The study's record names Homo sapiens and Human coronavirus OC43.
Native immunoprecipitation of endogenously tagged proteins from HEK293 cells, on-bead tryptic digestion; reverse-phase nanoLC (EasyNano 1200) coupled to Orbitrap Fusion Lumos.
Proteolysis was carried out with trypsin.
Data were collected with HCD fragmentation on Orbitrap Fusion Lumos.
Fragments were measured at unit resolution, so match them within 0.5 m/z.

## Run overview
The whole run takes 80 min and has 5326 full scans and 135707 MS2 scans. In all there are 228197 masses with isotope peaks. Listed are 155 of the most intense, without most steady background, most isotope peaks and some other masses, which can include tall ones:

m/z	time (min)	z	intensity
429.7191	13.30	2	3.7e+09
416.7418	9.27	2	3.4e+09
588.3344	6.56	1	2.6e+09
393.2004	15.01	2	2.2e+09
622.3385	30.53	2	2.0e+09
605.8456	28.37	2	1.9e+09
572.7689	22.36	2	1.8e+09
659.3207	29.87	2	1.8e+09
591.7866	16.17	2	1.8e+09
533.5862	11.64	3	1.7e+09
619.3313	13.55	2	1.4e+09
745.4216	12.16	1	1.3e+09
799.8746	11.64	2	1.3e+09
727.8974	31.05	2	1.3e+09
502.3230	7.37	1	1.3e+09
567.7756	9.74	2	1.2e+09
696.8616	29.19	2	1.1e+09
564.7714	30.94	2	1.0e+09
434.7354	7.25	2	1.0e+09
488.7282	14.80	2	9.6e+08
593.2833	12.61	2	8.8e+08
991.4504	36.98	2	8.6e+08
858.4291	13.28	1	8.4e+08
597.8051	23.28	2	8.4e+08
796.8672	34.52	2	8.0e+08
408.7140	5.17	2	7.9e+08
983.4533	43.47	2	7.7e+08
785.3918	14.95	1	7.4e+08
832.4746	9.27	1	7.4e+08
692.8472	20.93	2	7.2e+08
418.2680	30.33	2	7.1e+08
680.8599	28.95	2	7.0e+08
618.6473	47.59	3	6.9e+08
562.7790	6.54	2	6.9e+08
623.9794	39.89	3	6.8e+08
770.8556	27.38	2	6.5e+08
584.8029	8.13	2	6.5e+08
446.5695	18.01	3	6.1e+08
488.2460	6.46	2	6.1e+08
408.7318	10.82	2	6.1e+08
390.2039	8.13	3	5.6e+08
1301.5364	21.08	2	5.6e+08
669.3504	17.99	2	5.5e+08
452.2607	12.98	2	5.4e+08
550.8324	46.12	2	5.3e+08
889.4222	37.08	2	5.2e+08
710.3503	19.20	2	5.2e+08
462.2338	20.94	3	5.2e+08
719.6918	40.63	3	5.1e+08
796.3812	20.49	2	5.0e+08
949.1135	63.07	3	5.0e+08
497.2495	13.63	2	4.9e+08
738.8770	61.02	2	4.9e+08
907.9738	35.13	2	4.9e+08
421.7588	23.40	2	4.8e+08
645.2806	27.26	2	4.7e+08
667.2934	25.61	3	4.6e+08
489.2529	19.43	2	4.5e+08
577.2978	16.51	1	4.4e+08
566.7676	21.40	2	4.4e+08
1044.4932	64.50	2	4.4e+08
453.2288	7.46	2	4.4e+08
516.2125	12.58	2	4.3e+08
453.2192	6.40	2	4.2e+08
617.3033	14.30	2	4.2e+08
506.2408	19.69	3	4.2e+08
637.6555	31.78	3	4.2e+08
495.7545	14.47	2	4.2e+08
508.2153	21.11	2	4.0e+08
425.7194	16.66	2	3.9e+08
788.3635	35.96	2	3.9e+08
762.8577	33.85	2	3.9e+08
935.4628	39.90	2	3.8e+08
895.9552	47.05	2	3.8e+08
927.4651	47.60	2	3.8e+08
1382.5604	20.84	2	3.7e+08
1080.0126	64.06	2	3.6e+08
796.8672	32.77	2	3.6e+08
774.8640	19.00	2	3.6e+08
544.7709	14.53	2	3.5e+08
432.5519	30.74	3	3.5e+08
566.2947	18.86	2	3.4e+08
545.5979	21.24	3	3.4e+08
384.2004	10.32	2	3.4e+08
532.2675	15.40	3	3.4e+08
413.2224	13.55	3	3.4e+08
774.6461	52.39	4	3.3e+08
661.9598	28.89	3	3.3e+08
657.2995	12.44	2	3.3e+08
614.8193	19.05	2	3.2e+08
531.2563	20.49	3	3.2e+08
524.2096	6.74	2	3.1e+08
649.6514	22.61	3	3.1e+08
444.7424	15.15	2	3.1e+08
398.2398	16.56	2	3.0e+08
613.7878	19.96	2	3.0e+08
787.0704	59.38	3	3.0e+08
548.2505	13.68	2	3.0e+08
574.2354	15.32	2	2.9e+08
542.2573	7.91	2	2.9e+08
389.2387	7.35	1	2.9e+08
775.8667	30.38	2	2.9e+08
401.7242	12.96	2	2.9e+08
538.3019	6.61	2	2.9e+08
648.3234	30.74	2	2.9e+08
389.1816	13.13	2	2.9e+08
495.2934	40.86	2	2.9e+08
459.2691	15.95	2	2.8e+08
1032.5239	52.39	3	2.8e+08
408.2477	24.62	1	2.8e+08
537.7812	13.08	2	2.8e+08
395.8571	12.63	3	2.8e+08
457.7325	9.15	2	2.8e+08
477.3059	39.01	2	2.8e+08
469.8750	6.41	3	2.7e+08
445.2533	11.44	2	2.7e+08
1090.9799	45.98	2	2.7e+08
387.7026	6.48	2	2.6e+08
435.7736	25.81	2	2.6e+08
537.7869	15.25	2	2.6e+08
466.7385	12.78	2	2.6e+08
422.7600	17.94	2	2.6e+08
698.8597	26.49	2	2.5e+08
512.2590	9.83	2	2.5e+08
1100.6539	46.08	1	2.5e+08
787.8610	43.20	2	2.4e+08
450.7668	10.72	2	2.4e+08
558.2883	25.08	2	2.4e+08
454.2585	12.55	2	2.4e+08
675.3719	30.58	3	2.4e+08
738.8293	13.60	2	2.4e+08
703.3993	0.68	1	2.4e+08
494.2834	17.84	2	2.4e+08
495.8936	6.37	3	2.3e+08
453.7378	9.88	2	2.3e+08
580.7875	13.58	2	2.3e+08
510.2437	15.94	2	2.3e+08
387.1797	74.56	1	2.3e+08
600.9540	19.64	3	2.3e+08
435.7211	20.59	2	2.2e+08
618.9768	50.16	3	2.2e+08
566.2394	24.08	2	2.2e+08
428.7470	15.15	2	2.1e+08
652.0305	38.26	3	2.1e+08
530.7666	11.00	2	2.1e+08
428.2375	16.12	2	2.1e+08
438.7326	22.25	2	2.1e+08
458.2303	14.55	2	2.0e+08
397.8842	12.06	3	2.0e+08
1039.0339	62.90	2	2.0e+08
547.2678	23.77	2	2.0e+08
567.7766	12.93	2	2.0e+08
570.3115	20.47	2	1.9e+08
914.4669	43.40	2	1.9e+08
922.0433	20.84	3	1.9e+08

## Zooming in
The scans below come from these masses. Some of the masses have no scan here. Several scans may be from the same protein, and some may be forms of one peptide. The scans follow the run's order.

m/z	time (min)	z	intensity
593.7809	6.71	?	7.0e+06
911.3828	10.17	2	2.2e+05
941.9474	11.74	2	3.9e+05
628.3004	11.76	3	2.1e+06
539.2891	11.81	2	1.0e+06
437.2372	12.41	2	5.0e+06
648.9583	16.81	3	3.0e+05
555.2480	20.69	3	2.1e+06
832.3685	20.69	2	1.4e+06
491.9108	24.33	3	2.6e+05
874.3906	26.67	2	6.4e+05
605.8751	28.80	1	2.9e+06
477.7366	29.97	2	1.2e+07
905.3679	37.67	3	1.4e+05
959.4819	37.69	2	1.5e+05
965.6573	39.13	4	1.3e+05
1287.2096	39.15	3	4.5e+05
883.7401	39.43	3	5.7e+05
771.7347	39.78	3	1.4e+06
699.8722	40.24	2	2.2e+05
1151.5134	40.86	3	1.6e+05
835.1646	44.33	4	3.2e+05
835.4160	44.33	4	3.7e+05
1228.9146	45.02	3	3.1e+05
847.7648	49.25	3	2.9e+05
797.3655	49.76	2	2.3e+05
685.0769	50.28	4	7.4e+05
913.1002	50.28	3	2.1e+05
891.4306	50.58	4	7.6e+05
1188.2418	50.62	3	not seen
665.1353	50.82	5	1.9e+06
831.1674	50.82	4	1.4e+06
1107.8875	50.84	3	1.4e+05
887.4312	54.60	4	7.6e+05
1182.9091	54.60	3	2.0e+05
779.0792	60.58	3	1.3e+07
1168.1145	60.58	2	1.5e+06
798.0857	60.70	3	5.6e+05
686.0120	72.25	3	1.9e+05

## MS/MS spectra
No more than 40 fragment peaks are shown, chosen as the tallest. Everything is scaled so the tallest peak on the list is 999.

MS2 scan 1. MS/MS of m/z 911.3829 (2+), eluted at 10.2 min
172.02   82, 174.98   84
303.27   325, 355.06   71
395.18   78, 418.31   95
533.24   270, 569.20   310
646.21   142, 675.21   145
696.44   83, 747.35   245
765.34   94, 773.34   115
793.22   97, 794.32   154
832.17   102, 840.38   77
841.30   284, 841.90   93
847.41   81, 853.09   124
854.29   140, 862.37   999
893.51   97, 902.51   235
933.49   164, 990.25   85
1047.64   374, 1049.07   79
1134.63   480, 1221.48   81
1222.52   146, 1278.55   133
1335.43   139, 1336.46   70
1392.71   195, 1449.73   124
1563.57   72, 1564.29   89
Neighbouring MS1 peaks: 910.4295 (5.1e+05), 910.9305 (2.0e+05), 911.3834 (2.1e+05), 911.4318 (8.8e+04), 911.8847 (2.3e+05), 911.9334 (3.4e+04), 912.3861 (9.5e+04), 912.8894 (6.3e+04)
Fragment ions:
m/z 174.98: y1
m/z 303.27: y2
m/z 418.31: y3
m/z 533.24: y4
m/z 646.21: y5
m/z 747.35: y6
m/z 933.49: y8
m/z 990.25: y9
m/z 1047.64: y10
m/z 1134.63: y11
m/z 1221.48: y12
m/z 1278.55: y13
m/z 1335.43: y14
m/z 1392.71: y15
m/z 1449.73: y16
m/z 1563.57: y18
m/z 854.29: y20(2+)
m/z 172.02: b2
m/z 832.17: b12
m/z 355.06: b5-H2O
m/z 902.51: precursor-H2O(2+)
m/z 1336.46: y14 isotope
Best hit: NGSGGGGGGSSGGGETLDDQR
How sure: 99%
Runners-up: none found
Protein: RNA-binding protein MEX3B (MEX3B, Q6ZN04)

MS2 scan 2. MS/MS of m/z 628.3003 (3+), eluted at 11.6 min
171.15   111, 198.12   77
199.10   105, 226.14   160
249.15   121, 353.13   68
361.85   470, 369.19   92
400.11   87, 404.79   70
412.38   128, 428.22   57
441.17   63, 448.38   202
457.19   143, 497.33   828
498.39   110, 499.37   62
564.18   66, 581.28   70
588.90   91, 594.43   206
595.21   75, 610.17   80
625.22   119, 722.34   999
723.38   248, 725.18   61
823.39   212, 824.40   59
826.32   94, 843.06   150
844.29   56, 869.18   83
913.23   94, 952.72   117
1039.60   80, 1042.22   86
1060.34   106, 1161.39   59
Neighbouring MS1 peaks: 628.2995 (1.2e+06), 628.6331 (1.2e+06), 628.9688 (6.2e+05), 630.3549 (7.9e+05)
Fragment ions:
m/z 400.11: y3
m/z 497.33: y4
m/z 249.15: y4(2+)
m/z 625.22: y5
m/z 722.34: y6
m/z 361.85: y6(2+)
m/z 823.39: y7
m/z 412.38: y7(2+)
m/z 1039.60: y9
m/z 843.06: y17(2+)
m/z 199.10: b2
m/z 1060.34: b12
m/z 1161.39: b13
m/z 869.18: b18(2+)
m/z 353.13: b4-NH3
m/z 725.18: b9-H2O
m/z 826.32: b10-H2O
m/z 913.23: b11-H2O
m/z 457.19: b11-H2O(2+)
m/z 171.15: a2
m/z 498.39: y4 isotope
m/z 723.38: y6 isotope
m/z 824.40: y7 isotope
Best hit: TPGNGDGGSTSETPQPPRK
How sure: 99%
Runners-up: none found
Protein: Mortality factor 4-like protein 1 (MORF4L1, Q9UBU8)

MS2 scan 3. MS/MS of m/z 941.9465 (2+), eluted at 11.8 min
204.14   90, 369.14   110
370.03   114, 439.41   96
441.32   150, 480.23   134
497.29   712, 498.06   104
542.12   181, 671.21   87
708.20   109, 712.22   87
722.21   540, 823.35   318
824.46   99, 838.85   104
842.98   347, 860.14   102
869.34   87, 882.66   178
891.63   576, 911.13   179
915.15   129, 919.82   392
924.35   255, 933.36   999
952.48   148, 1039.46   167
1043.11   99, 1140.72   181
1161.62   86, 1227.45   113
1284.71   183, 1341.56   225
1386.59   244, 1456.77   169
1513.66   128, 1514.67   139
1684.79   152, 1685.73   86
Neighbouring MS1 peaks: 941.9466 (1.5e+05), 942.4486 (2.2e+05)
Same neutral mass as scan 2, at another charge and at about the same time. The peaks in common include that scan's b13, y4, y6, y7, y9 and y17(2+).
Fragment ions:
m/z 497.29: y4
m/z 722.21: y6
m/z 823.35: y7
m/z 952.48: y8
m/z 1039.46: y9
m/z 1140.72: y10
m/z 1227.45: y11
m/z 1284.71: y12
m/z 1341.56: y13
m/z 671.21: y13(2+)
m/z 1456.77: y14
m/z 1513.66: y15
m/z 1684.79: y17
m/z 842.98: y17(2+)
m/z 891.63: y18(2+)
m/z 370.03: b4
m/z 542.12: b6
m/z 1161.62: b13
m/z 1386.59: b15
m/z 480.23: y4-NH3
m/z 882.66: y18-H2O(2+)
m/z 933.36: precursor-H2O(2+)
m/z 824.46: y7 isotope
m/z 1514.67: y15 isotope
m/z 1685.73: y17 isotope
Best hit: TPGNGDGGSTSETPQPPRK
How sure: 99%
Runners-up: none found
Protein: Mortality factor 4-like protein 1 (MORF4L1, Q9UBU8)

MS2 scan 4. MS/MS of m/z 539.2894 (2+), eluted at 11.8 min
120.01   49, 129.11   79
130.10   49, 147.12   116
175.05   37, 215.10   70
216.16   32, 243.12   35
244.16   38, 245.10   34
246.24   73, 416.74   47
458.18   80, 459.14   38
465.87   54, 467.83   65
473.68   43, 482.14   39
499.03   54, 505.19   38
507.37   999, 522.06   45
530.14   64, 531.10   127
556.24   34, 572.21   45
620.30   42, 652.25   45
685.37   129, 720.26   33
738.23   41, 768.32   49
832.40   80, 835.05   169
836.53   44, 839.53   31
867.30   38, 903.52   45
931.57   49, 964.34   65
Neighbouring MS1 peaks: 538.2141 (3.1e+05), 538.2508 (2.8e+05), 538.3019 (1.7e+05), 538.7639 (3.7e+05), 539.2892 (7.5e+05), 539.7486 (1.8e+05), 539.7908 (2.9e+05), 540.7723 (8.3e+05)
Fragment ions:
m/z 147.12: y1
m/z 246.24: y2
m/z 620.30: y6
m/z 244.16: b2
m/z 458.18: b4
m/z 572.21: b6
m/z 685.37: b7
m/z 832.40: b8
m/z 931.57: b9
m/z 531.10: precursor-NH3(2+)
Best hit: RSVDGGLM(+15.99)VK
How sure: 99%
Runners-up: none found
Protein: Afadin (AFDN, P55196)

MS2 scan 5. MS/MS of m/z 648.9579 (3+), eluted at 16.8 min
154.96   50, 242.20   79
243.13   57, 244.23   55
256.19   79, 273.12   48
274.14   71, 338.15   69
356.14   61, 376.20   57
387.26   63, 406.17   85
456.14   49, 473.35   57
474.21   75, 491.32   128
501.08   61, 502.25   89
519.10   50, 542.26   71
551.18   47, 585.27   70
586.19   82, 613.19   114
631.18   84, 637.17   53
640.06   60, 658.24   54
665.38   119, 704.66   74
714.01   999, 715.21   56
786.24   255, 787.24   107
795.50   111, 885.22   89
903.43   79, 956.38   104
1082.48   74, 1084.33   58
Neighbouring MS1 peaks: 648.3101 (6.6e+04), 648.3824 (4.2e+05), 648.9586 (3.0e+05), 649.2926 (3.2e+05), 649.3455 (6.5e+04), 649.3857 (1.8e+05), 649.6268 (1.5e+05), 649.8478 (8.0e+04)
Fragment ions:
m/z 406.17: y3
m/z 658.24: y5
m/z 786.24: y7
m/z 885.22: y8
m/z 956.38: y9
m/z 1084.33: y11
m/z 665.38: y14(2+)
m/z 714.01: y15(2+)
m/z 795.50: y16(2+)
m/z 154.96: b2
m/z 356.14: b4
m/z 519.10: b5
m/z 338.15: b4-H2O
m/z 501.08: b5-H2O
m/z 502.25: b5-NH3
m/z 787.24: y7 isotope
Best hit: GPNSYPGSTGAAVGAHDAC(+57.02)R
How sure: 99%
Runners-up: none found
Protein: Afadin (AFDN, P55196)

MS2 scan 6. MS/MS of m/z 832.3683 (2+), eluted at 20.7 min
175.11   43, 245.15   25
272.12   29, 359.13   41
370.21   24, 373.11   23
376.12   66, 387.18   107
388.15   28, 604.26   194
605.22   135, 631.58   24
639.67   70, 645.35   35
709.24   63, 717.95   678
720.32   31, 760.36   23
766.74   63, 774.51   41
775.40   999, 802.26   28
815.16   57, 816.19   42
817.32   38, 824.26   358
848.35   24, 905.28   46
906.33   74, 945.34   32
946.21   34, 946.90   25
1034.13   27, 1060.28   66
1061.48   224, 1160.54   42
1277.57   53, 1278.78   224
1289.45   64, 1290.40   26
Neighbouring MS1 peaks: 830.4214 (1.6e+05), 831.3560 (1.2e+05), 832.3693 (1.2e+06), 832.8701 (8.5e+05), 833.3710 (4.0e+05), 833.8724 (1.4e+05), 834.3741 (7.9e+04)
Fragment ions:
m/z 175.11: y1
m/z 376.12: y3
m/z 604.26: y5
m/z 848.35: y7
m/z 905.28: y8
m/z 1277.57: y11
m/z 387.18: b3
m/z 945.34: b8
m/z 1060.28: b9
m/z 245.15: y2-NH3
m/z 370.21: b3-NH3
m/z 824.26: precursor-NH3(2+)
m/z 388.15: b3 isotope
Best hit: DDRPFQGEDVENSR
How sure: 99%
Runners-up: none found
Protein: Afadin (AFDN, P55196)

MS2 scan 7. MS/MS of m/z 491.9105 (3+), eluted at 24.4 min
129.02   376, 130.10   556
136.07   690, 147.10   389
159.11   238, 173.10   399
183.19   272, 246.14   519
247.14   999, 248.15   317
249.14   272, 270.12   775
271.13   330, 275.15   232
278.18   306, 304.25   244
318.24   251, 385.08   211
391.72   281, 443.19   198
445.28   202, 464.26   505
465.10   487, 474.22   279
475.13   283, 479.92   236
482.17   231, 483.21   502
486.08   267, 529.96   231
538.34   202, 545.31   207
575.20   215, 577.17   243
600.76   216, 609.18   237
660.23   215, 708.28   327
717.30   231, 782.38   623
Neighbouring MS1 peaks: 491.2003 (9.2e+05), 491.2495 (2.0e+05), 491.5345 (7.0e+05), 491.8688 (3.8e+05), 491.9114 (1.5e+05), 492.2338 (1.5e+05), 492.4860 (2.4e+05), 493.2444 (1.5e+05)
Fragment ions:
m/z 147.10: y1
m/z 708.28: y6
m/z 479.92: y8(2+)
m/z 545.31: y9(2+)
m/z 385.08: b3
m/z 129.02: y1-H2O or b2(2+)
m/z 609.18: y5 or y10(2+)
m/z 486.08: precursor-H2O(3+)
Best hit: QQQMHIVDM(+15.99)LSK
How sure: 85%
Runners-up: none of these [15%]
Protein: Afadin (AFDN, P55196)

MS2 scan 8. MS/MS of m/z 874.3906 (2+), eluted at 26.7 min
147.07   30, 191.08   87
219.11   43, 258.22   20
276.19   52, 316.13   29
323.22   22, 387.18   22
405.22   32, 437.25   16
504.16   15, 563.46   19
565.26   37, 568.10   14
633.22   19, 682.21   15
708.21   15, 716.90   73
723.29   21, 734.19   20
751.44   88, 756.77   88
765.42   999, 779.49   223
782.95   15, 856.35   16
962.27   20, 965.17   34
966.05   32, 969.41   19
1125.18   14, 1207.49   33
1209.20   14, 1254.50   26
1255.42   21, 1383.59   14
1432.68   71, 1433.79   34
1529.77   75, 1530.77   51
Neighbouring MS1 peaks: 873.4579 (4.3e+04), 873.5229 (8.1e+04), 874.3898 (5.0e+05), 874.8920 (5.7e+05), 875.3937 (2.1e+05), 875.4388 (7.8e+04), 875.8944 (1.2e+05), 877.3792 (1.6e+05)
Fragment ions:
m/z 147.07: y1
m/z 276.19: y2
m/z 405.22: y3
m/z 779.49: y6
m/z 1207.49: y9
m/z 1432.68: y11
m/z 716.90: y11(2+)
m/z 1529.77: y12
m/z 765.42: y12(2+)
m/z 219.11: b2
m/z 316.13: b3
m/z 969.41: b8
m/z 387.18: y3-H2O
m/z 191.08: a2
m/z 756.77: y12-H2O(2+) or y12-NH3(2+)
m/z 1433.79: y11 isotope
m/z 1530.77: y12 isotope
Best hit: M(+15.99)APPQNQWPNYEEK
How sure: 99%
Runners-up: none found
Protein: Afadin (AFDN, P55196)

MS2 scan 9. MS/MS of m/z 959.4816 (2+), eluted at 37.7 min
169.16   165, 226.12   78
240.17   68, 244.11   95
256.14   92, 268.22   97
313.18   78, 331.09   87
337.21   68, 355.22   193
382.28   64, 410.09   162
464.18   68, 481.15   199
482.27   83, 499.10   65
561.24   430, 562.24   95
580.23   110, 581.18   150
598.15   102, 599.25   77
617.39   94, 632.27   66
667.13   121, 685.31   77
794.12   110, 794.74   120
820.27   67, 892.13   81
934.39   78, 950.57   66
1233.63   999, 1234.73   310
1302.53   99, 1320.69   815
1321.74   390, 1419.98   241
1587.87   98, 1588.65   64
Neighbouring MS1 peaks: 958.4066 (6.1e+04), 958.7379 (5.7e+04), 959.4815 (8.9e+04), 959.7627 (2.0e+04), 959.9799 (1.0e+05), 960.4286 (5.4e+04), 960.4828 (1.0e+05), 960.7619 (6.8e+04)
Fragment ions:
m/z 464.18: y4
m/z 561.24: y5
m/z 632.27: y6
m/z 820.27: y8
m/z 934.39: y9
m/z 1233.63: y12
m/z 617.39: y12(2+)
m/z 1320.69: y13
m/z 1587.87: y16
m/z 794.74: y16(2+)
m/z 244.11: b2
m/z 331.09: b3
m/z 499.10: b5
m/z 598.15: b6
m/z 685.31: b7
m/z 226.12: b2-H2O
m/z 313.18: b3-H2O
m/z 410.09: b4-H2O
m/z 481.15: b5-H2O
m/z 580.23: b6-H2O
m/z 581.18: b6-NH3
m/z 950.57: precursor-H2O(2+)
m/z 562.24: y5 isotope
m/z 1234.73: y12 isotope
m/z 1321.74: y13 isotope
Best hit: ENSPAVSPTTNSTAPFGLK
How sure: 99%
Runners-up: none found
Protein: Leucine-rich repeat and calponin homology domain-containing protein 1 (LRCH1, Q9Y2L9)

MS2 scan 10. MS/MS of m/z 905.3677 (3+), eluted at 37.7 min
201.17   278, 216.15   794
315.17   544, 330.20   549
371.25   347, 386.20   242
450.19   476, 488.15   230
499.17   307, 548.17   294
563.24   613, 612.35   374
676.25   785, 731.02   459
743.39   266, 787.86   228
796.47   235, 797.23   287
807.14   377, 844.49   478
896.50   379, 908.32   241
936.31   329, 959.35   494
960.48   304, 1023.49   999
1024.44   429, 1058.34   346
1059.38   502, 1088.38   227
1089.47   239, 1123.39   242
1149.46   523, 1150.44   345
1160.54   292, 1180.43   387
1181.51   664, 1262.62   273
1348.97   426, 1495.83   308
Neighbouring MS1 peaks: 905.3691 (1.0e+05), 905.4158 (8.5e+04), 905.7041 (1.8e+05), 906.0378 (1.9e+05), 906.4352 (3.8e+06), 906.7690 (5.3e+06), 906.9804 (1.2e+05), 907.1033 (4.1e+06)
Fragment ions:
m/z 450.19: y3
m/z 563.24: y4
m/z 676.25: y5
m/z 807.14: y6
m/z 908.32: y7
m/z 1023.49: y8
m/z 731.02: b6
m/z 797.23: b13(2+)
m/z 787.86: b13-H2O(2+)
m/z 1024.44: y8 isotope
Best hit: QKDEDDEEEEDDDVDTMLIM(+15.99)QR
How sure: 90%
Runners-up: none found
Protein: Afadin (AFDN, P55196)

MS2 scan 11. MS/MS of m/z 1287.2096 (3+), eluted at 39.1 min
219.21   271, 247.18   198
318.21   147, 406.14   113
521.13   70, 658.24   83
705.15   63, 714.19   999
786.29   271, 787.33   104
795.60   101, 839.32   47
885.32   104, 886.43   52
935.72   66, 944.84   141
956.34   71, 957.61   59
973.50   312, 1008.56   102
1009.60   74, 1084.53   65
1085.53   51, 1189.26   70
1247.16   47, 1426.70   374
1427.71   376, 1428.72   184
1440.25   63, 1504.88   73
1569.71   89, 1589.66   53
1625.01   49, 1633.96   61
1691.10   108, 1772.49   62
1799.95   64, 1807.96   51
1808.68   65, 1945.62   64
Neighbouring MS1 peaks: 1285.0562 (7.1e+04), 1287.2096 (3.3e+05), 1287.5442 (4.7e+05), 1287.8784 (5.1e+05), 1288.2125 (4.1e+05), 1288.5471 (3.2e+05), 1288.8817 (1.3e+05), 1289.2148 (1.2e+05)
Compared with scan 5, the neutral mass is about 1914.76 Da heavier. Shared peaks include that scan's y3, y5, y7, y8, y9, y11, y15(2+) and y16(2+).
Fragment ions:
m/z 406.14: y3
m/z 521.13: y4
m/z 658.24: y5
m/z 786.29: y7
m/z 885.32: y8
m/z 956.34: y9
m/z 1084.53: y11
m/z 1426.70: y15
m/z 714.19: y15(2+)
m/z 1589.66: y16
m/z 795.60: y16(2+)
m/z 839.32: y17(2+)
m/z 944.84: y19(2+)
m/z 1008.56: y21(2+)
m/z 247.18: b2
m/z 318.21: b3
m/z 219.21: a2
m/z 787.33: y7 isotope
m/z 886.43: y8 isotope
m/z 1085.53: y11 isotope
m/z 1427.71: y15 isotope
Best hit: FVAYNEEEEEEDC(+57.02)SLAGPNSYPGSTGAAVGAHDAC(+57.02)R
How sure: 90%
Runners-up: none found
Protein: Afadin (AFDN, P55196)

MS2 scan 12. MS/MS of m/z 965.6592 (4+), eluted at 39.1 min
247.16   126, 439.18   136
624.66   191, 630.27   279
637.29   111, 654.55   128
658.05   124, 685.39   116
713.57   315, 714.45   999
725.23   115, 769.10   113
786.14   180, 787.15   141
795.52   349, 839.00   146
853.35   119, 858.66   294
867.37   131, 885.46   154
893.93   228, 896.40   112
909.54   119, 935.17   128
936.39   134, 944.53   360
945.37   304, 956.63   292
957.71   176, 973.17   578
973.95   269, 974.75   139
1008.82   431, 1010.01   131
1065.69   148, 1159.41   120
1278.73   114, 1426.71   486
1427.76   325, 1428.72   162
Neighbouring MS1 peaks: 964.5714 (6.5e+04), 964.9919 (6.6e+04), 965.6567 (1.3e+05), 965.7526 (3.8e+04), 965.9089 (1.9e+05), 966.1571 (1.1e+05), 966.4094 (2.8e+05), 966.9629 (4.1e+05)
The same neutral mass as scan 11, at another charge and at about the same time. Shared peaks include scan 11's y7, y8, y9, y15, y16(2+), y17(2+), y19(2+) and y21(2+).
Fragment ions:
m/z 786.14: y7
m/z 885.46: y8
m/z 956.63: y9
m/z 1426.71: y15
m/z 795.52: y16(2+)
m/z 839.00: y17(2+)
m/z 944.53: y19(2+)
m/z 630.27: y19(3+)
m/z 973.17: y20(2+)
m/z 1008.82: y21(2+)
m/z 247.16: b2
m/z 853.35: b7
m/z 685.39: b11(2+)
m/z 867.37: y8-H2O
m/z 957.71: y9 isotope
m/z 1427.76: y15 isotope
Best hit: FVAYNEEEEEEDC(+57.02)SLAGPNSYPGSTGAAVGAHDAC(+57.02)R
How sure: 90%
Runners-up: none found
Protein: Afadin (AFDN, P55196)

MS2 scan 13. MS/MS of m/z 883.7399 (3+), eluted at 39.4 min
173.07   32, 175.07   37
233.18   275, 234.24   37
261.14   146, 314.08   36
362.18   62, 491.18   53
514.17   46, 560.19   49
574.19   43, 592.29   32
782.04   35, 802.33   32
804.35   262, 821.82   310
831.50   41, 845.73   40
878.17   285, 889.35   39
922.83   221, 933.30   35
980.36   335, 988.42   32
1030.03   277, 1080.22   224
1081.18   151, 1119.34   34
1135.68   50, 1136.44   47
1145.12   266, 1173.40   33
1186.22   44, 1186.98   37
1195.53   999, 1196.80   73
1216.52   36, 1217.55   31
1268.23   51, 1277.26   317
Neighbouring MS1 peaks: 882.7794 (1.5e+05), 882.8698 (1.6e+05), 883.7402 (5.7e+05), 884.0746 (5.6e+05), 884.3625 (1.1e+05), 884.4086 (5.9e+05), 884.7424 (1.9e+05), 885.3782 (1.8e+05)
Fragment ions:
m/z 175.07: y1
m/z 560.19: y4
m/z 889.35: y7
m/z 988.42: y8
m/z 1216.52: y10
m/z 821.82: y14(2+)
m/z 922.83: y16(2+)
m/z 980.36: y17(2+)
m/z 1080.22: y19(2+)
m/z 1195.53: y21(2+)
m/z 261.14: b2
m/z 362.18: b3
m/z 491.18: b4
m/z 592.29: b5
m/z 782.04: b14(2+)
m/z 831.50: b15(2+)
m/z 1135.68: y20-H2O(2+)
m/z 1186.22: y21-H2O(2+)
m/z 574.19: b5-H2O
m/z 233.18: a2
m/z 1217.55: y10 isotope
Best hit: PYTETVDSDGRPDEVVAEEAWQR
How sure: 99%
Runners-up: none found
Protein: Ubiquitin carboxyl-terminal hydrolase 19 (USP19, O94966)

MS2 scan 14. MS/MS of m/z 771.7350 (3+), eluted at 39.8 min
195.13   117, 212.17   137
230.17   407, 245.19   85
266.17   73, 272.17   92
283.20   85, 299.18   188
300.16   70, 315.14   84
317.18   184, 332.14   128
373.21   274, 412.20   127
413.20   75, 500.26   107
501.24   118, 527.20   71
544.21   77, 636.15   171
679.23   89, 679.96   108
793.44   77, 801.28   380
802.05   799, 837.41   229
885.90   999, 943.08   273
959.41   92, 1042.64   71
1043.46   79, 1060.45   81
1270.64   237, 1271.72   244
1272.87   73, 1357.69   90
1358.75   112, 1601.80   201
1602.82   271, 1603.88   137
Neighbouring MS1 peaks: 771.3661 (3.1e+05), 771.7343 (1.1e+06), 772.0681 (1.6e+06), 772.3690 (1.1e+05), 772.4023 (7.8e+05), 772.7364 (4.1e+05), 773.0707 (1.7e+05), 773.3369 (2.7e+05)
Fragment ions:
m/z 373.21: y3
m/z 501.24: y4
m/z 959.41: y8
m/z 1060.45: y9
m/z 1270.64: y11
m/z 636.15: y11(2+)
m/z 1357.69: y12
m/z 679.23: y12(2+)
m/z 1601.80: y14
m/z 801.28: y14(2+)
m/z 837.41: y15(2+)
m/z 885.90: y16(2+)
m/z 230.17: b2
m/z 317.18: b3
m/z 544.21: b5
m/z 212.17: b2-H2O
m/z 299.18: b3-H2O
m/z 412.20: b4-H2O
m/z 527.20: b5-NH3
Best hit: TQSLNPAPFSPLTAQQMKPEK
How sure: 99%
Runners-up: none found
Protein: Afadin (AFDN, P55196)

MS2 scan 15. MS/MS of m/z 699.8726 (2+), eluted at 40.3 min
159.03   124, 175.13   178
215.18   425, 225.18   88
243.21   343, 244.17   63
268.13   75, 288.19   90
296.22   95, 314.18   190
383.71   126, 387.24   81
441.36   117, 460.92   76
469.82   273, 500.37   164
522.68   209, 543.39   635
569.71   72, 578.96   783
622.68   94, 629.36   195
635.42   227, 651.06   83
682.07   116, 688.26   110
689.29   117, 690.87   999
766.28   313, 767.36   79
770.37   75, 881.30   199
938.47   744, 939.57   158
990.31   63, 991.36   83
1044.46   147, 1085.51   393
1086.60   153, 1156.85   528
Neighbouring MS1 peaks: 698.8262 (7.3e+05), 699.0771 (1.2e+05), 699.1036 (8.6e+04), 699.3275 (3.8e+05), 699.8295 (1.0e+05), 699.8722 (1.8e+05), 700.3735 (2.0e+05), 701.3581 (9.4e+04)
Fragment ions:
m/z 175.13: y1
m/z 288.19: y2
m/z 387.24: y3
m/z 500.37: y4
m/z 629.36: y5
m/z 766.28: y6
m/z 383.71: y6(2+)
m/z 938.47: y8
m/z 469.82: y8(2+)
m/z 1085.51: y9
m/z 543.39: y9(2+)
m/z 1156.85: y10
m/z 578.96: y10(2+)
m/z 635.42: y11(2+)
m/z 243.21: b2
m/z 314.18: b3
m/z 770.37: b7
m/z 460.92: y8-H2O(2+)
m/z 569.71: y10-H2O(2+)
m/z 225.18: b2-H2O
m/z 296.22: b3-H2O
m/z 215.18: a2
m/z 441.36: y7(2+) or b8-H2O(2+)
m/z 881.30: b8-H2O or y7
m/z 690.87: precursor-H2O(2+)
m/z 767.36: y6 isotope
m/z 939.57: y8 isotope
m/z 1086.60: y9 isotope
Best hit: ELAFGDHELVIR
How sure: 99%
Runners-up: none found
Protein: Sodium/hydrogen exchanger 6 (SLC9A6, Q92581)

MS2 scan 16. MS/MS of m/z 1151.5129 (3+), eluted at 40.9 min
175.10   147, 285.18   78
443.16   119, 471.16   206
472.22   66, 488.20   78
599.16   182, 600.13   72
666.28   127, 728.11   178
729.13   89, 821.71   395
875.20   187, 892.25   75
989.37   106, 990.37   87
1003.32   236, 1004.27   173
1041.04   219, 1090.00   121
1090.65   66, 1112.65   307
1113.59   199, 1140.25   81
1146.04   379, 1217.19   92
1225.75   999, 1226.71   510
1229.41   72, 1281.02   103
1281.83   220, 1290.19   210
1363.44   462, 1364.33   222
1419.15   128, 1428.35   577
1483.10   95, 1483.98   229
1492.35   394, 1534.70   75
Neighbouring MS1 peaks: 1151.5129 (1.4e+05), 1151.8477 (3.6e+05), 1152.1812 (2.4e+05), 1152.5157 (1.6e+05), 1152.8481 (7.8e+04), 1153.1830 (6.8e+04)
Fragment ions:
m/z 175.10: y1
m/z 666.28: y5
m/z 821.71: y14(2+)
m/z 1112.65: y20(2+)
m/z 1225.75: y22(2+)
m/z 1363.44: y24(2+)
m/z 471.16: b4
m/z 599.16: b5
m/z 728.11: b6
m/z 875.20: b7
m/z 1003.32: b8
m/z 1229.41: b10
m/z 443.16: a4
m/z 1281.02: y23-NH3(2+) or y23-H2O(2+)
m/z 1483.10: y26-NH3(2+) or y26-H2O(2+)
m/z 472.22: b4 isotope
m/z 600.13: b5 isotope
m/z 729.13: b6 isotope
m/z 1004.27: b8 isotope
Best hit: GEFHQEFQPEPSLLGDSTNSGEERDQFTDR
How sure: 90%
Runners-up: none found
Protein: Leucine-rich repeat and calponin homology domain-containing protein 1 (LRCH1, Q9Y2L9)

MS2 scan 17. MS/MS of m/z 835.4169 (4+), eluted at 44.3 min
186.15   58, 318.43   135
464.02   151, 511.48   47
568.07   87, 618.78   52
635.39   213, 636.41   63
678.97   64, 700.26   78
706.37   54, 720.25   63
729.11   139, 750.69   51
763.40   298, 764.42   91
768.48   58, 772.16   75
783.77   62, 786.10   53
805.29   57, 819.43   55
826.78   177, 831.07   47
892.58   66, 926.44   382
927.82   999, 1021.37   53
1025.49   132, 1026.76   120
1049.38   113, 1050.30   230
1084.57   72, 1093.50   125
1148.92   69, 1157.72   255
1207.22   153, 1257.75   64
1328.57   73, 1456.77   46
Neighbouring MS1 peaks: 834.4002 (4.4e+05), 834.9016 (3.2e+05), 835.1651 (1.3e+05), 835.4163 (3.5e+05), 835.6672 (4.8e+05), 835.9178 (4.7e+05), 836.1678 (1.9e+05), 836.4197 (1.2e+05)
Fragment ions:
m/z 635.39: y5
m/z 318.43: y5(2+)
m/z 706.37: y6
m/z 763.40: y7
m/z 926.44: y8
m/z 464.02: y8(2+)
m/z 1025.49: y9
m/z 1021.37: b8
m/z 511.48: b8(2+)
m/z 568.07: b9(2+)
m/z 786.10: b13(2+)
m/z 927.82: b16(2+)
m/z 1049.38: b18(2+)
m/z 729.11: b19(3+)
m/z 826.78: y15-H2O(2+)
m/z 1093.50: b19(2+) or y20-H2O(2+)
m/z 636.41: y5 isotope
m/z 764.42: y7 isotope
Best hit: FERPQYAEILADHPDAPM(+15.99)SQVYGAPHLLR isolated at M+1
How sure: 90%
Runners-up: none found
Protein: Mortality factor 4-like protein 1 (MORF4L1, Q9UBU8)

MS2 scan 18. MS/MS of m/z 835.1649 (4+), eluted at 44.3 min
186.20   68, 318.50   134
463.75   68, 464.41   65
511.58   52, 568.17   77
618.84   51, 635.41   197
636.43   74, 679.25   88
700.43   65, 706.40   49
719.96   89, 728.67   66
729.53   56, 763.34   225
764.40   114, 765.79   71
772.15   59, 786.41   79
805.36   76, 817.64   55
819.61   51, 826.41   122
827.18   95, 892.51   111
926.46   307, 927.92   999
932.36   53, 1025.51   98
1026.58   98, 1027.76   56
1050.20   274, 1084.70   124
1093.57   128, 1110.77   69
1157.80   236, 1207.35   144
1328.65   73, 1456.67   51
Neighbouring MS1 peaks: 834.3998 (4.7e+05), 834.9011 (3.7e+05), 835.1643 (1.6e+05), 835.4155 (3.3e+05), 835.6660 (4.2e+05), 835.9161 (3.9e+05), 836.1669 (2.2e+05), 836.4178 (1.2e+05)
Fragment ions:
m/z 635.41: y5
m/z 318.50: y5(2+)
m/z 706.40: y6
m/z 763.34: y7
m/z 926.46: y8
m/z 463.75: y8(2+)
m/z 1025.51: y9
m/z 927.92: b16(2+)
m/z 618.84: b16(3+)
m/z 636.43: y5 isotope
m/z 764.40: y7 isotope
Best hit: FERPQYAEILADHPDAPM(+15.99)SQVYGAPHLLR
How sure: 90%
Runners-up: none found
Protein: Mortality factor 4-like protein 1 (MORF4L1, Q9UBU8)

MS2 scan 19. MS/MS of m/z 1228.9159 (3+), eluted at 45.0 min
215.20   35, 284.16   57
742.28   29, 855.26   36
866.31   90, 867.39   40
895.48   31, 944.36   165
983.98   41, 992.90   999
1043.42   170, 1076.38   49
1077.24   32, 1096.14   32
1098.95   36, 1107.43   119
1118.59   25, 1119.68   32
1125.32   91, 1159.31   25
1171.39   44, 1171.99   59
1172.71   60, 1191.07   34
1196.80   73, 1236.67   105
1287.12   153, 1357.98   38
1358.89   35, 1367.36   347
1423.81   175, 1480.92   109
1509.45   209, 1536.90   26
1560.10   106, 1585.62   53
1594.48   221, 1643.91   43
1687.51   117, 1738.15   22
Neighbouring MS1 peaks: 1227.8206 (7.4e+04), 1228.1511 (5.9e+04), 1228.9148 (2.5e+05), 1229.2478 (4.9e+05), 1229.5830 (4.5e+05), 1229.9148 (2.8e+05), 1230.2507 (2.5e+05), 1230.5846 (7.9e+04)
Fragment ions:
m/z 866.31: y7
m/z 1076.38: y9
m/z 1536.90: y13
m/z 895.48: y15(2+)
m/z 944.36: y16(2+)
m/z 992.90: y17(2+)
m/z 1043.42: y18(2+)
m/z 1107.43: y19(2+)
m/z 1171.99: y20(2+)
m/z 1287.12: y22(2+)
m/z 215.20: b2
m/z 1509.45: b27(2+)
m/z 1125.32: y30-H3PO4(3+)
m/z 284.16: b3-H2O
m/z 742.28: b8-H3PO4
m/z 855.26: b9-H3PO4
m/z 867.39: y7 isotope
m/z 1077.24: y9 isotope
Best hit: ITSVST(+79.97)GNLC(+57.02)TEEQTPPPRPEAYPIPTQTYTR
How sure: 30%
Runners-up: ITS(+79.97)VSTGNLC(+57.02)TEEQTPPPRPEAYPIPTQTYTR [20%]; ITSVS(+79.97)TGNLC(+57.02)TEEQTPPPRPEAYPIPTQTYTR [20%]; ITSVSTGNLC(+57.02)T(+79.97)EEQTPPPRPEAYPIPTQTYTR [10%]; none of these [20%]
The fragments leave the site open.
Protein: Afadin (AFDN, P55196), if the peptide is right

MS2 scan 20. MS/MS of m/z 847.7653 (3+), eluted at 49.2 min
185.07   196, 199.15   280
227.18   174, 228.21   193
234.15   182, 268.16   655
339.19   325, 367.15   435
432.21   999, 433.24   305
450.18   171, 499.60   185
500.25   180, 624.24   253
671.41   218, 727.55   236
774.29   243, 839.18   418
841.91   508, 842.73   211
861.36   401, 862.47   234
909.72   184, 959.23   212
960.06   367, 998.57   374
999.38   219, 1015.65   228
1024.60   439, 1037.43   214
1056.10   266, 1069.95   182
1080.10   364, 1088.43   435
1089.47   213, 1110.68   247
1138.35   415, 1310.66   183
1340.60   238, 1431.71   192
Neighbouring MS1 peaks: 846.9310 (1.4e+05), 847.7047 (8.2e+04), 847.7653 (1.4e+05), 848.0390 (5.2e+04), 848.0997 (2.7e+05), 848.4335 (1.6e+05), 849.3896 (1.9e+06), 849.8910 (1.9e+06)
Fragment ions:
m/z 234.15: y2
m/z 432.21: y4
m/z 774.29: y8
m/z 861.36: y9
m/z 998.57: y10
m/z 499.60: y10(2+)
m/z 1340.60: y14
m/z 727.55: y15(2+)
m/z 959.23: y19(2+)
m/z 268.16: b3
m/z 367.15: b4
m/z 624.24: b6
m/z 1088.43: b10
m/z 339.19: a4
m/z 841.91: precursor-H2O(3+)
m/z 433.24: y4 isotope
m/z 862.47: y9 isotope
m/z 999.38: y10 isotope
m/z 1089.47: b10 isotope
Best hit: PGIVQETTFDLGGDIHSGTALPTSK
How sure: 90%
Runners-up: none found
Protein: Afadin (AFDN, P55196)

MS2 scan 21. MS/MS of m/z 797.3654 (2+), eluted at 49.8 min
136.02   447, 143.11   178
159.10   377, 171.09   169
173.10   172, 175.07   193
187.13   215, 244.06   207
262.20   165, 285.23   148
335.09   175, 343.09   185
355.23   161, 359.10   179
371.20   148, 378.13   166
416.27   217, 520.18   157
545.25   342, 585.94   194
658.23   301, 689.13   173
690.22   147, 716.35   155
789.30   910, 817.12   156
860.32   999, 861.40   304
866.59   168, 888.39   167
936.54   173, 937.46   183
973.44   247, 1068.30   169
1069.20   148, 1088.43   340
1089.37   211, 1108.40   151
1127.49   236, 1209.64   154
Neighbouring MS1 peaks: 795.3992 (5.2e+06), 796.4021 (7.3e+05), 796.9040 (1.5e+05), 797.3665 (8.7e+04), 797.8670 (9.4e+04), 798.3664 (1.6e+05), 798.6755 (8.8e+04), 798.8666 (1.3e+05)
Fragment ions:
m/z 175.07: y1
m/z 416.27: y3
m/z 545.25: y4
m/z 658.23: y5
m/z 789.30: y6
m/z 860.32: y7
m/z 973.44: y8
m/z 1088.43: y9
m/z 244.06: b2
m/z 359.10: b3
m/z 936.54: b8
m/z 716.35: b6-H2O
m/z 861.40: y7 isotope
m/z 1089.37: y9 isotope
Best hit: DQDM(+15.99)DIAMIEQLR
How sure: 99%
Runners-up: none found
Protein: Leucine-rich repeat and calponin homology domain-containing protein 1 (LRCH1, Q9Y2L9)

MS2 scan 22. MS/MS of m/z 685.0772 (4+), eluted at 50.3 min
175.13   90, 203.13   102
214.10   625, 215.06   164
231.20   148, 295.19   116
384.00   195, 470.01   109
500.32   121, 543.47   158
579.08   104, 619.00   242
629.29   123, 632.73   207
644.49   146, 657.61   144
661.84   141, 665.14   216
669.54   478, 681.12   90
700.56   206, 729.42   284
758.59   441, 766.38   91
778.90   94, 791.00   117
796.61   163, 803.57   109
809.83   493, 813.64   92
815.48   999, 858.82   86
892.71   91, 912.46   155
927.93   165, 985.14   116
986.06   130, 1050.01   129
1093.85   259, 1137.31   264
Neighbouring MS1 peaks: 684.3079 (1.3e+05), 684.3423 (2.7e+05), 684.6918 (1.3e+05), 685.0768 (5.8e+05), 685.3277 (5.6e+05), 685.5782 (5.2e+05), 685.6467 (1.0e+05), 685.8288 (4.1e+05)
Against scan 15, the neutral mass is about 1338.55 Da heavier. The peaks in common include scan 15's y1, y4, y5, y6, y6(2+), y8(2+), y9(2+) and y10(2+).
Fragment ions:
m/z 175.13: y1
m/z 500.32: y4
m/z 629.29: y5
m/z 766.38: y6
m/z 384.00: y6(2+)
m/z 470.01: y8(2+)
m/z 543.47: y9(2+)
m/z 579.08: y10(2+)
m/z 927.93: y16(2+)
m/z 619.00: y16(3+)
m/z 985.14: y17(2+)
m/z 1050.01: y18(2+)
m/z 729.42: y19(3+)
m/z 815.48: y22(3+)
m/z 295.19: b2
Best hit: FM(+15.99)GNSSEDALDRELAFGDHELVIR
How sure: 99%
Runners-up: none found
Protein: Sodium/hydrogen exchanger 6 (SLC9A6, Q92581)

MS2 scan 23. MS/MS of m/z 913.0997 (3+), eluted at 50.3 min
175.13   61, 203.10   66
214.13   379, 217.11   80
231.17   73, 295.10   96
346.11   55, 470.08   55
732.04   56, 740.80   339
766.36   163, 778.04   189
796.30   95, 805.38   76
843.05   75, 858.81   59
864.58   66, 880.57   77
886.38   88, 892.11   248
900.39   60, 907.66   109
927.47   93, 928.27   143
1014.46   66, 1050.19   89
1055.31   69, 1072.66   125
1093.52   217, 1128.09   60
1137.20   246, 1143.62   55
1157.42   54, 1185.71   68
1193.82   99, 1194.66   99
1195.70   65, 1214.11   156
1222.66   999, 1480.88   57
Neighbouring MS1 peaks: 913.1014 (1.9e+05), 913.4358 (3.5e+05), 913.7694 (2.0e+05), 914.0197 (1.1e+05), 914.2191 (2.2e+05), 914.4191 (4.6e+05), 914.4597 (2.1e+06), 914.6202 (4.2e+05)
The same neutral mass as scan 22, at another charge and at about the same time. The peaks in common include scan 22's b2, y1, y6, y8(2+) and y16(2+).
Fragment ions:
m/z 175.13: y1
m/z 766.36: y6
m/z 470.08: y8(2+)
m/z 778.04: y13(2+)
m/z 892.11: y15(2+)
m/z 927.47: y16(2+)
m/z 1093.52: y19(2+)
m/z 1193.82: y21(2+)
m/z 796.30: y21(3+)
m/z 295.10: b2
m/z 900.39: b16(2+)
m/z 1055.31: b19(2+)
m/z 740.80: b20-H2O(3+)
Best hit: FM(+15.99)GNSSEDALDRELAFGDHELVIR
How sure: 90%
Runners-up: none found
Protein: Sodium/hydrogen exchanger 6 (SLC9A6, Q92581)

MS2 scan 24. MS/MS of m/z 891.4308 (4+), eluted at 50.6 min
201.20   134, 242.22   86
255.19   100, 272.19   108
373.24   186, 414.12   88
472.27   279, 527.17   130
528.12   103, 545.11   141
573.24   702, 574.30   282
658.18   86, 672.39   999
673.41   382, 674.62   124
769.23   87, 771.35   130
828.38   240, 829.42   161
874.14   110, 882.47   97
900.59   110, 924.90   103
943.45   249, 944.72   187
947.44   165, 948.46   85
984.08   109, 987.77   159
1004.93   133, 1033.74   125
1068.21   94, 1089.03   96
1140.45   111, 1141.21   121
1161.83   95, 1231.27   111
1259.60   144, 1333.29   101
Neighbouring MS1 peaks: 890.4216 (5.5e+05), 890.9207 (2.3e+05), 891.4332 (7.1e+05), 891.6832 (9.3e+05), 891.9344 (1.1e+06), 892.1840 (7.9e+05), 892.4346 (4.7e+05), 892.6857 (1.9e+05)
Fragment ions:
m/z 272.19: y2
m/z 373.24: y3
m/z 472.27: y4
m/z 573.24: y5
m/z 672.39: y6
m/z 771.35: y7
m/z 828.38: y8
m/z 943.45: y9
m/z 545.11: b5
m/z 658.18: b6
m/z 874.14: b23(3+)
m/z 527.17: b5-H2O
m/z 769.23: b7-NH3
m/z 574.30: y5 isotope
m/z 673.41: y6 isotope
m/z 829.42: y8 isotope
Best hit: LDDNSIQLFGPGIQPHHC(+57.02)DLTNM(+15.99)DGVVTVTPR
How sure: 90%
Runners-up: none found
Protein: Afadin (AFDN, P55196)

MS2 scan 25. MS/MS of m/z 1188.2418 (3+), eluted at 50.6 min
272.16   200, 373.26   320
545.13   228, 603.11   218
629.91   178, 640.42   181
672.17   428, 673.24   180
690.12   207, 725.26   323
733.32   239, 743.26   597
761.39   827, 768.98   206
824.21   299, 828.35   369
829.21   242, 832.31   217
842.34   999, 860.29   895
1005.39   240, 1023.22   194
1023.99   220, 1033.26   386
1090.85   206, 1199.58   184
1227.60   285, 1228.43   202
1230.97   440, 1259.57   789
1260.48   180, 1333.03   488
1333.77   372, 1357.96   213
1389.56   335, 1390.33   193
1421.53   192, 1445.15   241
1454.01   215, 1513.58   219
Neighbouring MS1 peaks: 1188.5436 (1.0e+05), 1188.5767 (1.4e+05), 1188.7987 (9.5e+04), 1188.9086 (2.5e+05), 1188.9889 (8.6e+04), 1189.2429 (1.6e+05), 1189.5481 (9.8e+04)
The same neutral mass as scan 24, in a different charge state and at about the same time. Shared peaks include that scan's b5, y2, y3, y6 and y8.
Fragment ions:
m/z 272.16: y2
m/z 373.26: y3
m/z 672.17: y6
m/z 828.35: y8
m/z 603.11: y11(2+)
m/z 1033.26: y18(2+)
m/z 1230.97: y22(2+)
m/z 1259.57: y23(2+)
m/z 1333.03: y24(2+)
m/z 1389.56: y25(2+)
m/z 545.13: b5
m/z 1023.99: y18-H2O(2+)
m/z 673.24: y6 isotope
m/z 829.21: y8 isotope
Best hit: LDDNSIQLFGPGIQPHHC(+57.02)DLTNM(+15.99)DGVVTVTPR
How sure: 90%
Runners-up: none found
Protein: Afadin (AFDN, P55196)

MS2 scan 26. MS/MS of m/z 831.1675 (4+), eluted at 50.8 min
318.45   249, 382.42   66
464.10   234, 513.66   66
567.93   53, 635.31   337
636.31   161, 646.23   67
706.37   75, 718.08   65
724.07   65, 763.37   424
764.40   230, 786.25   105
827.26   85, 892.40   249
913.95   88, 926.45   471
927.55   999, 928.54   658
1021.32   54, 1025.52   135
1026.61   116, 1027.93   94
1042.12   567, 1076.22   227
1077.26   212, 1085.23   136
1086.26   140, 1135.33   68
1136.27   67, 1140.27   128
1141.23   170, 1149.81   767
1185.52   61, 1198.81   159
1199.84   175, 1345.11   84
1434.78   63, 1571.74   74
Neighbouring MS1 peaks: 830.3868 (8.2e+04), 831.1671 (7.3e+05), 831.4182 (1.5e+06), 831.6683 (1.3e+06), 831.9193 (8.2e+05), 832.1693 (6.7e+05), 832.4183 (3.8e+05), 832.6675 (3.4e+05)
Compared with scan 18, the neutral mass is about 15.99 Da lighter. The peaks in common include that scan's b16(2+), y5, y5(2+), y6, y7, y8, y8(2+) and y9.
Fragment ions:
m/z 635.31: y5
m/z 318.45: y5(2+)
m/z 706.37: y6
m/z 763.37: y7
m/z 382.42: y7(2+)
m/z 926.45: y8
m/z 464.10: y8(2+)
m/z 1025.52: y9
m/z 892.40: b7
m/z 1021.32: b8
m/z 567.93: b9(2+)
m/z 786.25: b13(2+)
m/z 927.55: b16(2+)
m/z 1085.23: b19(2+)
m/z 1198.81: b21(2+)
m/z 1076.22: b19-H2O(2+)
m/z 1140.27: b20-H2O(2+) or b20-NH3(2+)
m/z 636.31: y5 isotope
m/z 764.40: y7 isotope
Best hit: FERPQYAEILADHPDAPMSQVYGAPHLLR
How sure: 90%
Runners-up: none found
Protein: Mortality factor 4-like protein 1 (MORF4L1, Q9UBU8)

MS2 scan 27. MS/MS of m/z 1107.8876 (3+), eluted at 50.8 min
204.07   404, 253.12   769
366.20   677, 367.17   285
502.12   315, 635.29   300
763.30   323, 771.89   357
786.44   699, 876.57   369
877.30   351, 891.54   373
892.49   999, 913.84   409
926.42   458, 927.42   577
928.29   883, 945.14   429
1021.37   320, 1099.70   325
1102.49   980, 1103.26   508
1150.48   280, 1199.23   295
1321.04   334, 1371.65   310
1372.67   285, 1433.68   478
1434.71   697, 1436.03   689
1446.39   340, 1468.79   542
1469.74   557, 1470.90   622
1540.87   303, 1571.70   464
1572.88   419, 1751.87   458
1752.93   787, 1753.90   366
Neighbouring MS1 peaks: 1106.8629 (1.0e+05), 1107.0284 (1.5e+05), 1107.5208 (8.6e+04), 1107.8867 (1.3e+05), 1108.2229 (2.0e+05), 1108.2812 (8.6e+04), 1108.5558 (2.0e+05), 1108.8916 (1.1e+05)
The same neutral mass as scan 26, in a different charge state and at about the same time. The peaks in common include scan 26's b8, b16(2+), y5, y7 and y8.
Fragment ions:
m/z 635.29: y5
m/z 763.30: y7
m/z 926.42: y8
m/z 1371.65: y12
m/z 1468.79: y13
m/z 1751.87: y16
m/z 876.57: y16(2+)
m/z 945.14: y17(2+)
m/z 1021.37: b8
m/z 1433.68: b12
m/z 927.42: b16(2+)
m/z 1372.67: y12 isotope
m/z 1469.74: y13 isotope
Best hit: FERPQYAEILADHPDAPMSQVYGAPHLLR
How sure: 90%
Runners-up: none found
Protein: Mortality factor 4-like protein 1 (MORF4L1, Q9UBU8)

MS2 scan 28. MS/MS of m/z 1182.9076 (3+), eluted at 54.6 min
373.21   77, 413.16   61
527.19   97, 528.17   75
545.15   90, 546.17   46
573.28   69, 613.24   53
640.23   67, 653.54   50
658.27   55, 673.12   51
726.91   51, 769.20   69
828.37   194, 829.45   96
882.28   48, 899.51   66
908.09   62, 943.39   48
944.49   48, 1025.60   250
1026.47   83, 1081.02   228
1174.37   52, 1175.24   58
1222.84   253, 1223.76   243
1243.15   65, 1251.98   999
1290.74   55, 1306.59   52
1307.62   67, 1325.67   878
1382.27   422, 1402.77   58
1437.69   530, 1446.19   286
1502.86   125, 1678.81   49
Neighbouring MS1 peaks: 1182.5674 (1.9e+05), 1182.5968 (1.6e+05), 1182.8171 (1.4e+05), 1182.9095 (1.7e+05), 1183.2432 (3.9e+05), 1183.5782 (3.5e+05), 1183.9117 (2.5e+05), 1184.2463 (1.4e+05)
Relative to scan 24, this peptide measures about 15.99 Da lighter. Shared peaks include that scan's b5, b6, y3, y5, y8 and y9.
Fragment ions:
m/z 373.21: y3
m/z 573.28: y5
m/z 828.37: y8
m/z 943.39: y9
m/z 1402.77: y13
m/z 908.09: y16(2+)
m/z 1222.84: y22(2+)
m/z 545.15: b5
m/z 658.27: b6
m/z 1437.69: b26(2+)
m/z 527.19: b5-H2O
m/z 640.23: b6-H2O
m/z 769.20: b7-NH3
m/z 882.28: b8-NH3
m/z 829.45: y8 isotope
Best hit: LDDNSIQLFGPGIQPHHC(+57.02)DLTNMDGVVTVTPR
How sure: 90%
Runners-up: none found
Protein: Afadin (AFDN, P55196)

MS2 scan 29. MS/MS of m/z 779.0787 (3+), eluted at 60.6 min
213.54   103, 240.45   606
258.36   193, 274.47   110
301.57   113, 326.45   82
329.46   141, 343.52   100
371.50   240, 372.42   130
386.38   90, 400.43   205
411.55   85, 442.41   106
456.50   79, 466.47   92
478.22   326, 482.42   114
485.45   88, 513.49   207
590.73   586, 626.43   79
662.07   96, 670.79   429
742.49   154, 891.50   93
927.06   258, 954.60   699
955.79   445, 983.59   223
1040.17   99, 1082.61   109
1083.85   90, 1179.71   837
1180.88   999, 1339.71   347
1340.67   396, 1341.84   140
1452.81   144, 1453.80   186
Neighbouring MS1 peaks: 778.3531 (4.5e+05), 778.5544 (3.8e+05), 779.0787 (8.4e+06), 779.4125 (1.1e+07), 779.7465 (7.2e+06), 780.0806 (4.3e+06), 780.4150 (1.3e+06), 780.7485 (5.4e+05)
Fragment ions:
m/z 274.47: y2
m/z 482.42: y4
m/z 742.49: y6
m/z 954.60: y8
m/z 478.22: y8(2+)
m/z 513.49: y9(2+)
m/z 1082.61: y10
m/z 1179.71: y11
m/z 590.73: y11(2+)
m/z 1339.71: y12
m/z 670.79: y12(2+)
m/z 1452.81: y13
m/z 258.36: b3
m/z 442.41: b9(2+)
m/z 466.47: b5-H2O
m/z 456.50: a5
m/z 955.79: y8 isotope
Best hit: GTVLLADNVIC(+57.02)PGAPDFLAHVR
How sure: 99%
Runners-up: none found
Protein: Catechol O-methyltransferase (COMT, P21964)

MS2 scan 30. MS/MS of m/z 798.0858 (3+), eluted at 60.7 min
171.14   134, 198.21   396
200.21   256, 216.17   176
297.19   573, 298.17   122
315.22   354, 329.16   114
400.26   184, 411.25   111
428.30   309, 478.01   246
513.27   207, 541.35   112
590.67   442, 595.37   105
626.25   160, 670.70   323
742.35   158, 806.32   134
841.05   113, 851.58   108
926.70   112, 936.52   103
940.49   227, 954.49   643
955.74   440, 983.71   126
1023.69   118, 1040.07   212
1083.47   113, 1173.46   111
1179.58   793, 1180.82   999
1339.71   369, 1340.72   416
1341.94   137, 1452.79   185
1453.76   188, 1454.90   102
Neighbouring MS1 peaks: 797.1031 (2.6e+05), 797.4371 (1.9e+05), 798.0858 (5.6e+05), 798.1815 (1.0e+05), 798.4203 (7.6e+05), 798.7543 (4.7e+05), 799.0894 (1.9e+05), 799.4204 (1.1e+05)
Against scan 29, this peptide measures about 57.02 Da heavier. Shared peaks include scan 29's y6, y8, y8(2+), y11, y11(2+), y12, y12(2+) and y13. Shifted by that mass: that scan's b3 to 315.22.
Fragment ions:
m/z 411.25: y3
m/z 595.37: y5
m/z 742.35: y6
m/z 954.49: y8
m/z 478.01: y8(2+)
m/z 1179.58: y11
m/z 590.67: y11(2+)
m/z 1339.71: y12
m/z 670.70: y12(2+)
m/z 1452.79: y13
m/z 926.70: y17(2+)
m/z 216.17: b2
m/z 315.22: b3
m/z 428.30: b4
m/z 541.35: b5
m/z 940.49: b9
m/z 936.52: y8-H2O
m/z 198.21: b2-H2O
m/z 297.19: b3-H2O
m/z 400.26: a4
m/z 1453.76: y13 isotope
Best hit: (+57.02)-GTVLLADNVIC(+57.02)PGAPDFLAHVR
How sure: 75%
Runners-up: none of these [25%]
Protein: Catechol O-methyltransferase (COMT, P21964), if the peptide is right

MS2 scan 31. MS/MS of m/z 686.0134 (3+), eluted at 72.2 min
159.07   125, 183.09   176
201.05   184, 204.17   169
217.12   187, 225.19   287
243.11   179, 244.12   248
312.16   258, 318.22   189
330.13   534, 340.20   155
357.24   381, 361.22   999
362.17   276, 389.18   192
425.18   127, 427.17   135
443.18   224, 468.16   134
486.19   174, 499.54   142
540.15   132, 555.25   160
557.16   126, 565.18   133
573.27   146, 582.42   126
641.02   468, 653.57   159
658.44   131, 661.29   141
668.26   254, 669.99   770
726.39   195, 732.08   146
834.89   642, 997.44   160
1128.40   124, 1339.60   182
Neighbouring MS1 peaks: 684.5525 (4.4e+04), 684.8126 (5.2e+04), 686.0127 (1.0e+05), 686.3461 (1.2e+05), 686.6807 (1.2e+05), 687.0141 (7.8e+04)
Fragment ions: -
Best hit: unidentified

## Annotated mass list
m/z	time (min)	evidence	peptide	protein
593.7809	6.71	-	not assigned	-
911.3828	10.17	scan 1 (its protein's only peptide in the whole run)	NGSGGGGGGSSGGGETLDDQR	MEX3B (rests on one peptide)
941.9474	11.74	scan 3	TPGNGDGGSTSETPQPPRK	MORF4L1
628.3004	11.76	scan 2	TPGNGDGGSTSETPQPPRK	MORF4L1
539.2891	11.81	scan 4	RSVDGGLM(+15.99)VK	AFDN
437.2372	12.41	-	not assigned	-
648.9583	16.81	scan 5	GPNSYPGSTGAAVGAHDAC(+57.02)R	AFDN
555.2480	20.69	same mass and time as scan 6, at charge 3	DDRPFQGEDVENSR	AFDN
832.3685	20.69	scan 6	DDRPFQGEDVENSR	AFDN
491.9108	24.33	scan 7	QQQMHIVDM(+15.99)LSK	AFDN
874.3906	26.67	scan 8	M(+15.99)APPQNQWPNYEEK	AFDN
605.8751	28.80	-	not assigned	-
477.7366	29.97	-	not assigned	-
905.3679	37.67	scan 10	QKDEDDEEEEDDDVDTMLIM(+15.99)QR	AFDN
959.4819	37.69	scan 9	ENSPAVSPTTNSTAPFGLK	LRCH1
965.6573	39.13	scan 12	FVAYNEEEEEEDC(+57.02)SLAGPNSYPGSTGAAVGAHDAC(+57.02)R	AFDN
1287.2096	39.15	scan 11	FVAYNEEEEEEDC(+57.02)SLAGPNSYPGSTGAAVGAHDAC(+57.02)R	AFDN
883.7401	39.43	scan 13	PYTETVDSDGRPDEVVAEEAWQR	USP19
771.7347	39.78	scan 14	TQSLNPAPFSPLTAQQMKPEK	AFDN
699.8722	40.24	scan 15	ELAFGDHELVIR	SLC9A6
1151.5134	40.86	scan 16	GEFHQEFQPEPSLLGDSTNSGEERDQFTDR	LRCH1
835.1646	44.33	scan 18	FERPQYAEILADHPDAPM(+15.99)SQVYGAPHLLR	MORF4L1
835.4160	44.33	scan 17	FERPQYAEILADHPDAPM(+15.99)SQVYGAPHLLR isolated at M+1	MORF4L1
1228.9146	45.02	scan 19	ITSVST(+79.97)GNLC(+57.02)TEEQTPPPRPEAYPIPTQTYTR (only a guess)	AFDN, if the peptide is right
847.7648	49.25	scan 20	PGIVQETTFDLGGDIHSGTALPTSK	AFDN
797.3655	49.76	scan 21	DQDM(+15.99)DIAMIEQLR	LRCH1
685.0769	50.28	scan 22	FM(+15.99)GNSSEDALDRELAFGDHELVIR	SLC9A6
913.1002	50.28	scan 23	FM(+15.99)GNSSEDALDRELAFGDHELVIR	SLC9A6
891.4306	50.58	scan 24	LDDNSIQLFGPGIQPHHC(+57.02)DLTNM(+15.99)DGVVTVTPR	AFDN
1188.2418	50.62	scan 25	LDDNSIQLFGPGIQPHHC(+57.02)DLTNM(+15.99)DGVVTVTPR	AFDN
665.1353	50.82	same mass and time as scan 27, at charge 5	FERPQYAEILADHPDAPMSQVYGAPHLLR	MORF4L1
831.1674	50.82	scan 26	FERPQYAEILADHPDAPMSQVYGAPHLLR	MORF4L1
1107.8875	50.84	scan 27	FERPQYAEILADHPDAPMSQVYGAPHLLR	MORF4L1
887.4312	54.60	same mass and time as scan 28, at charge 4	LDDNSIQLFGPGIQPHHC(+57.02)DLTNMDGVVTVTPR	AFDN
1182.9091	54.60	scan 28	LDDNSIQLFGPGIQPHHC(+57.02)DLTNMDGVVTVTPR	AFDN
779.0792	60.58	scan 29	GTVLLADNVIC(+57.02)PGAPDFLAHVR	COMT
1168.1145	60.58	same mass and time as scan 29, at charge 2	GTVLLADNVIC(+57.02)PGAPDFLAHVR	COMT
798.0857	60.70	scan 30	(+57.02)-GTVLLADNVIC(+57.02)PGAPDFLAHVR (uncertain)	COMT, if the peptide is right
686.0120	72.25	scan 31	not assigned	-

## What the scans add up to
- Scans 2, 3, 17, 18, 26 and 27: 2 peptides of Mortality factor 4-like protein 1 (MORF4L1, Q9UBU8). These scans cover residues 156-174 and 276-304 of its 362 residues.
- Scans 4, 5, 6, 7, 8, 10, 11, 12, 14, 20, 24, 25 and 28: 10 peptides of Afadin (AFDN, P55196). These scans cover residues 184-197, 433-464, 511-520, 526-550, 1242-1255, 1446-1466, 1527-1538, 1575-1596 and 1730-1765 of its 1824 residues. Scan 19 may belong here too.
- Scans 9, 16 and 21: 3 peptides of Leucine-rich repeat and calponin homology domain-containing protein 1 (LRCH1, Q9Y2L9). These scans cover residues 374-403, 444-456 and 530-548 of its 728 residues.
- Scans 15, 22 and 23: 2 peptides of Sodium/hydrogen exchanger 6 (SLC9A6, Q92581). These scans cover residues 652-675 of its 701 residues.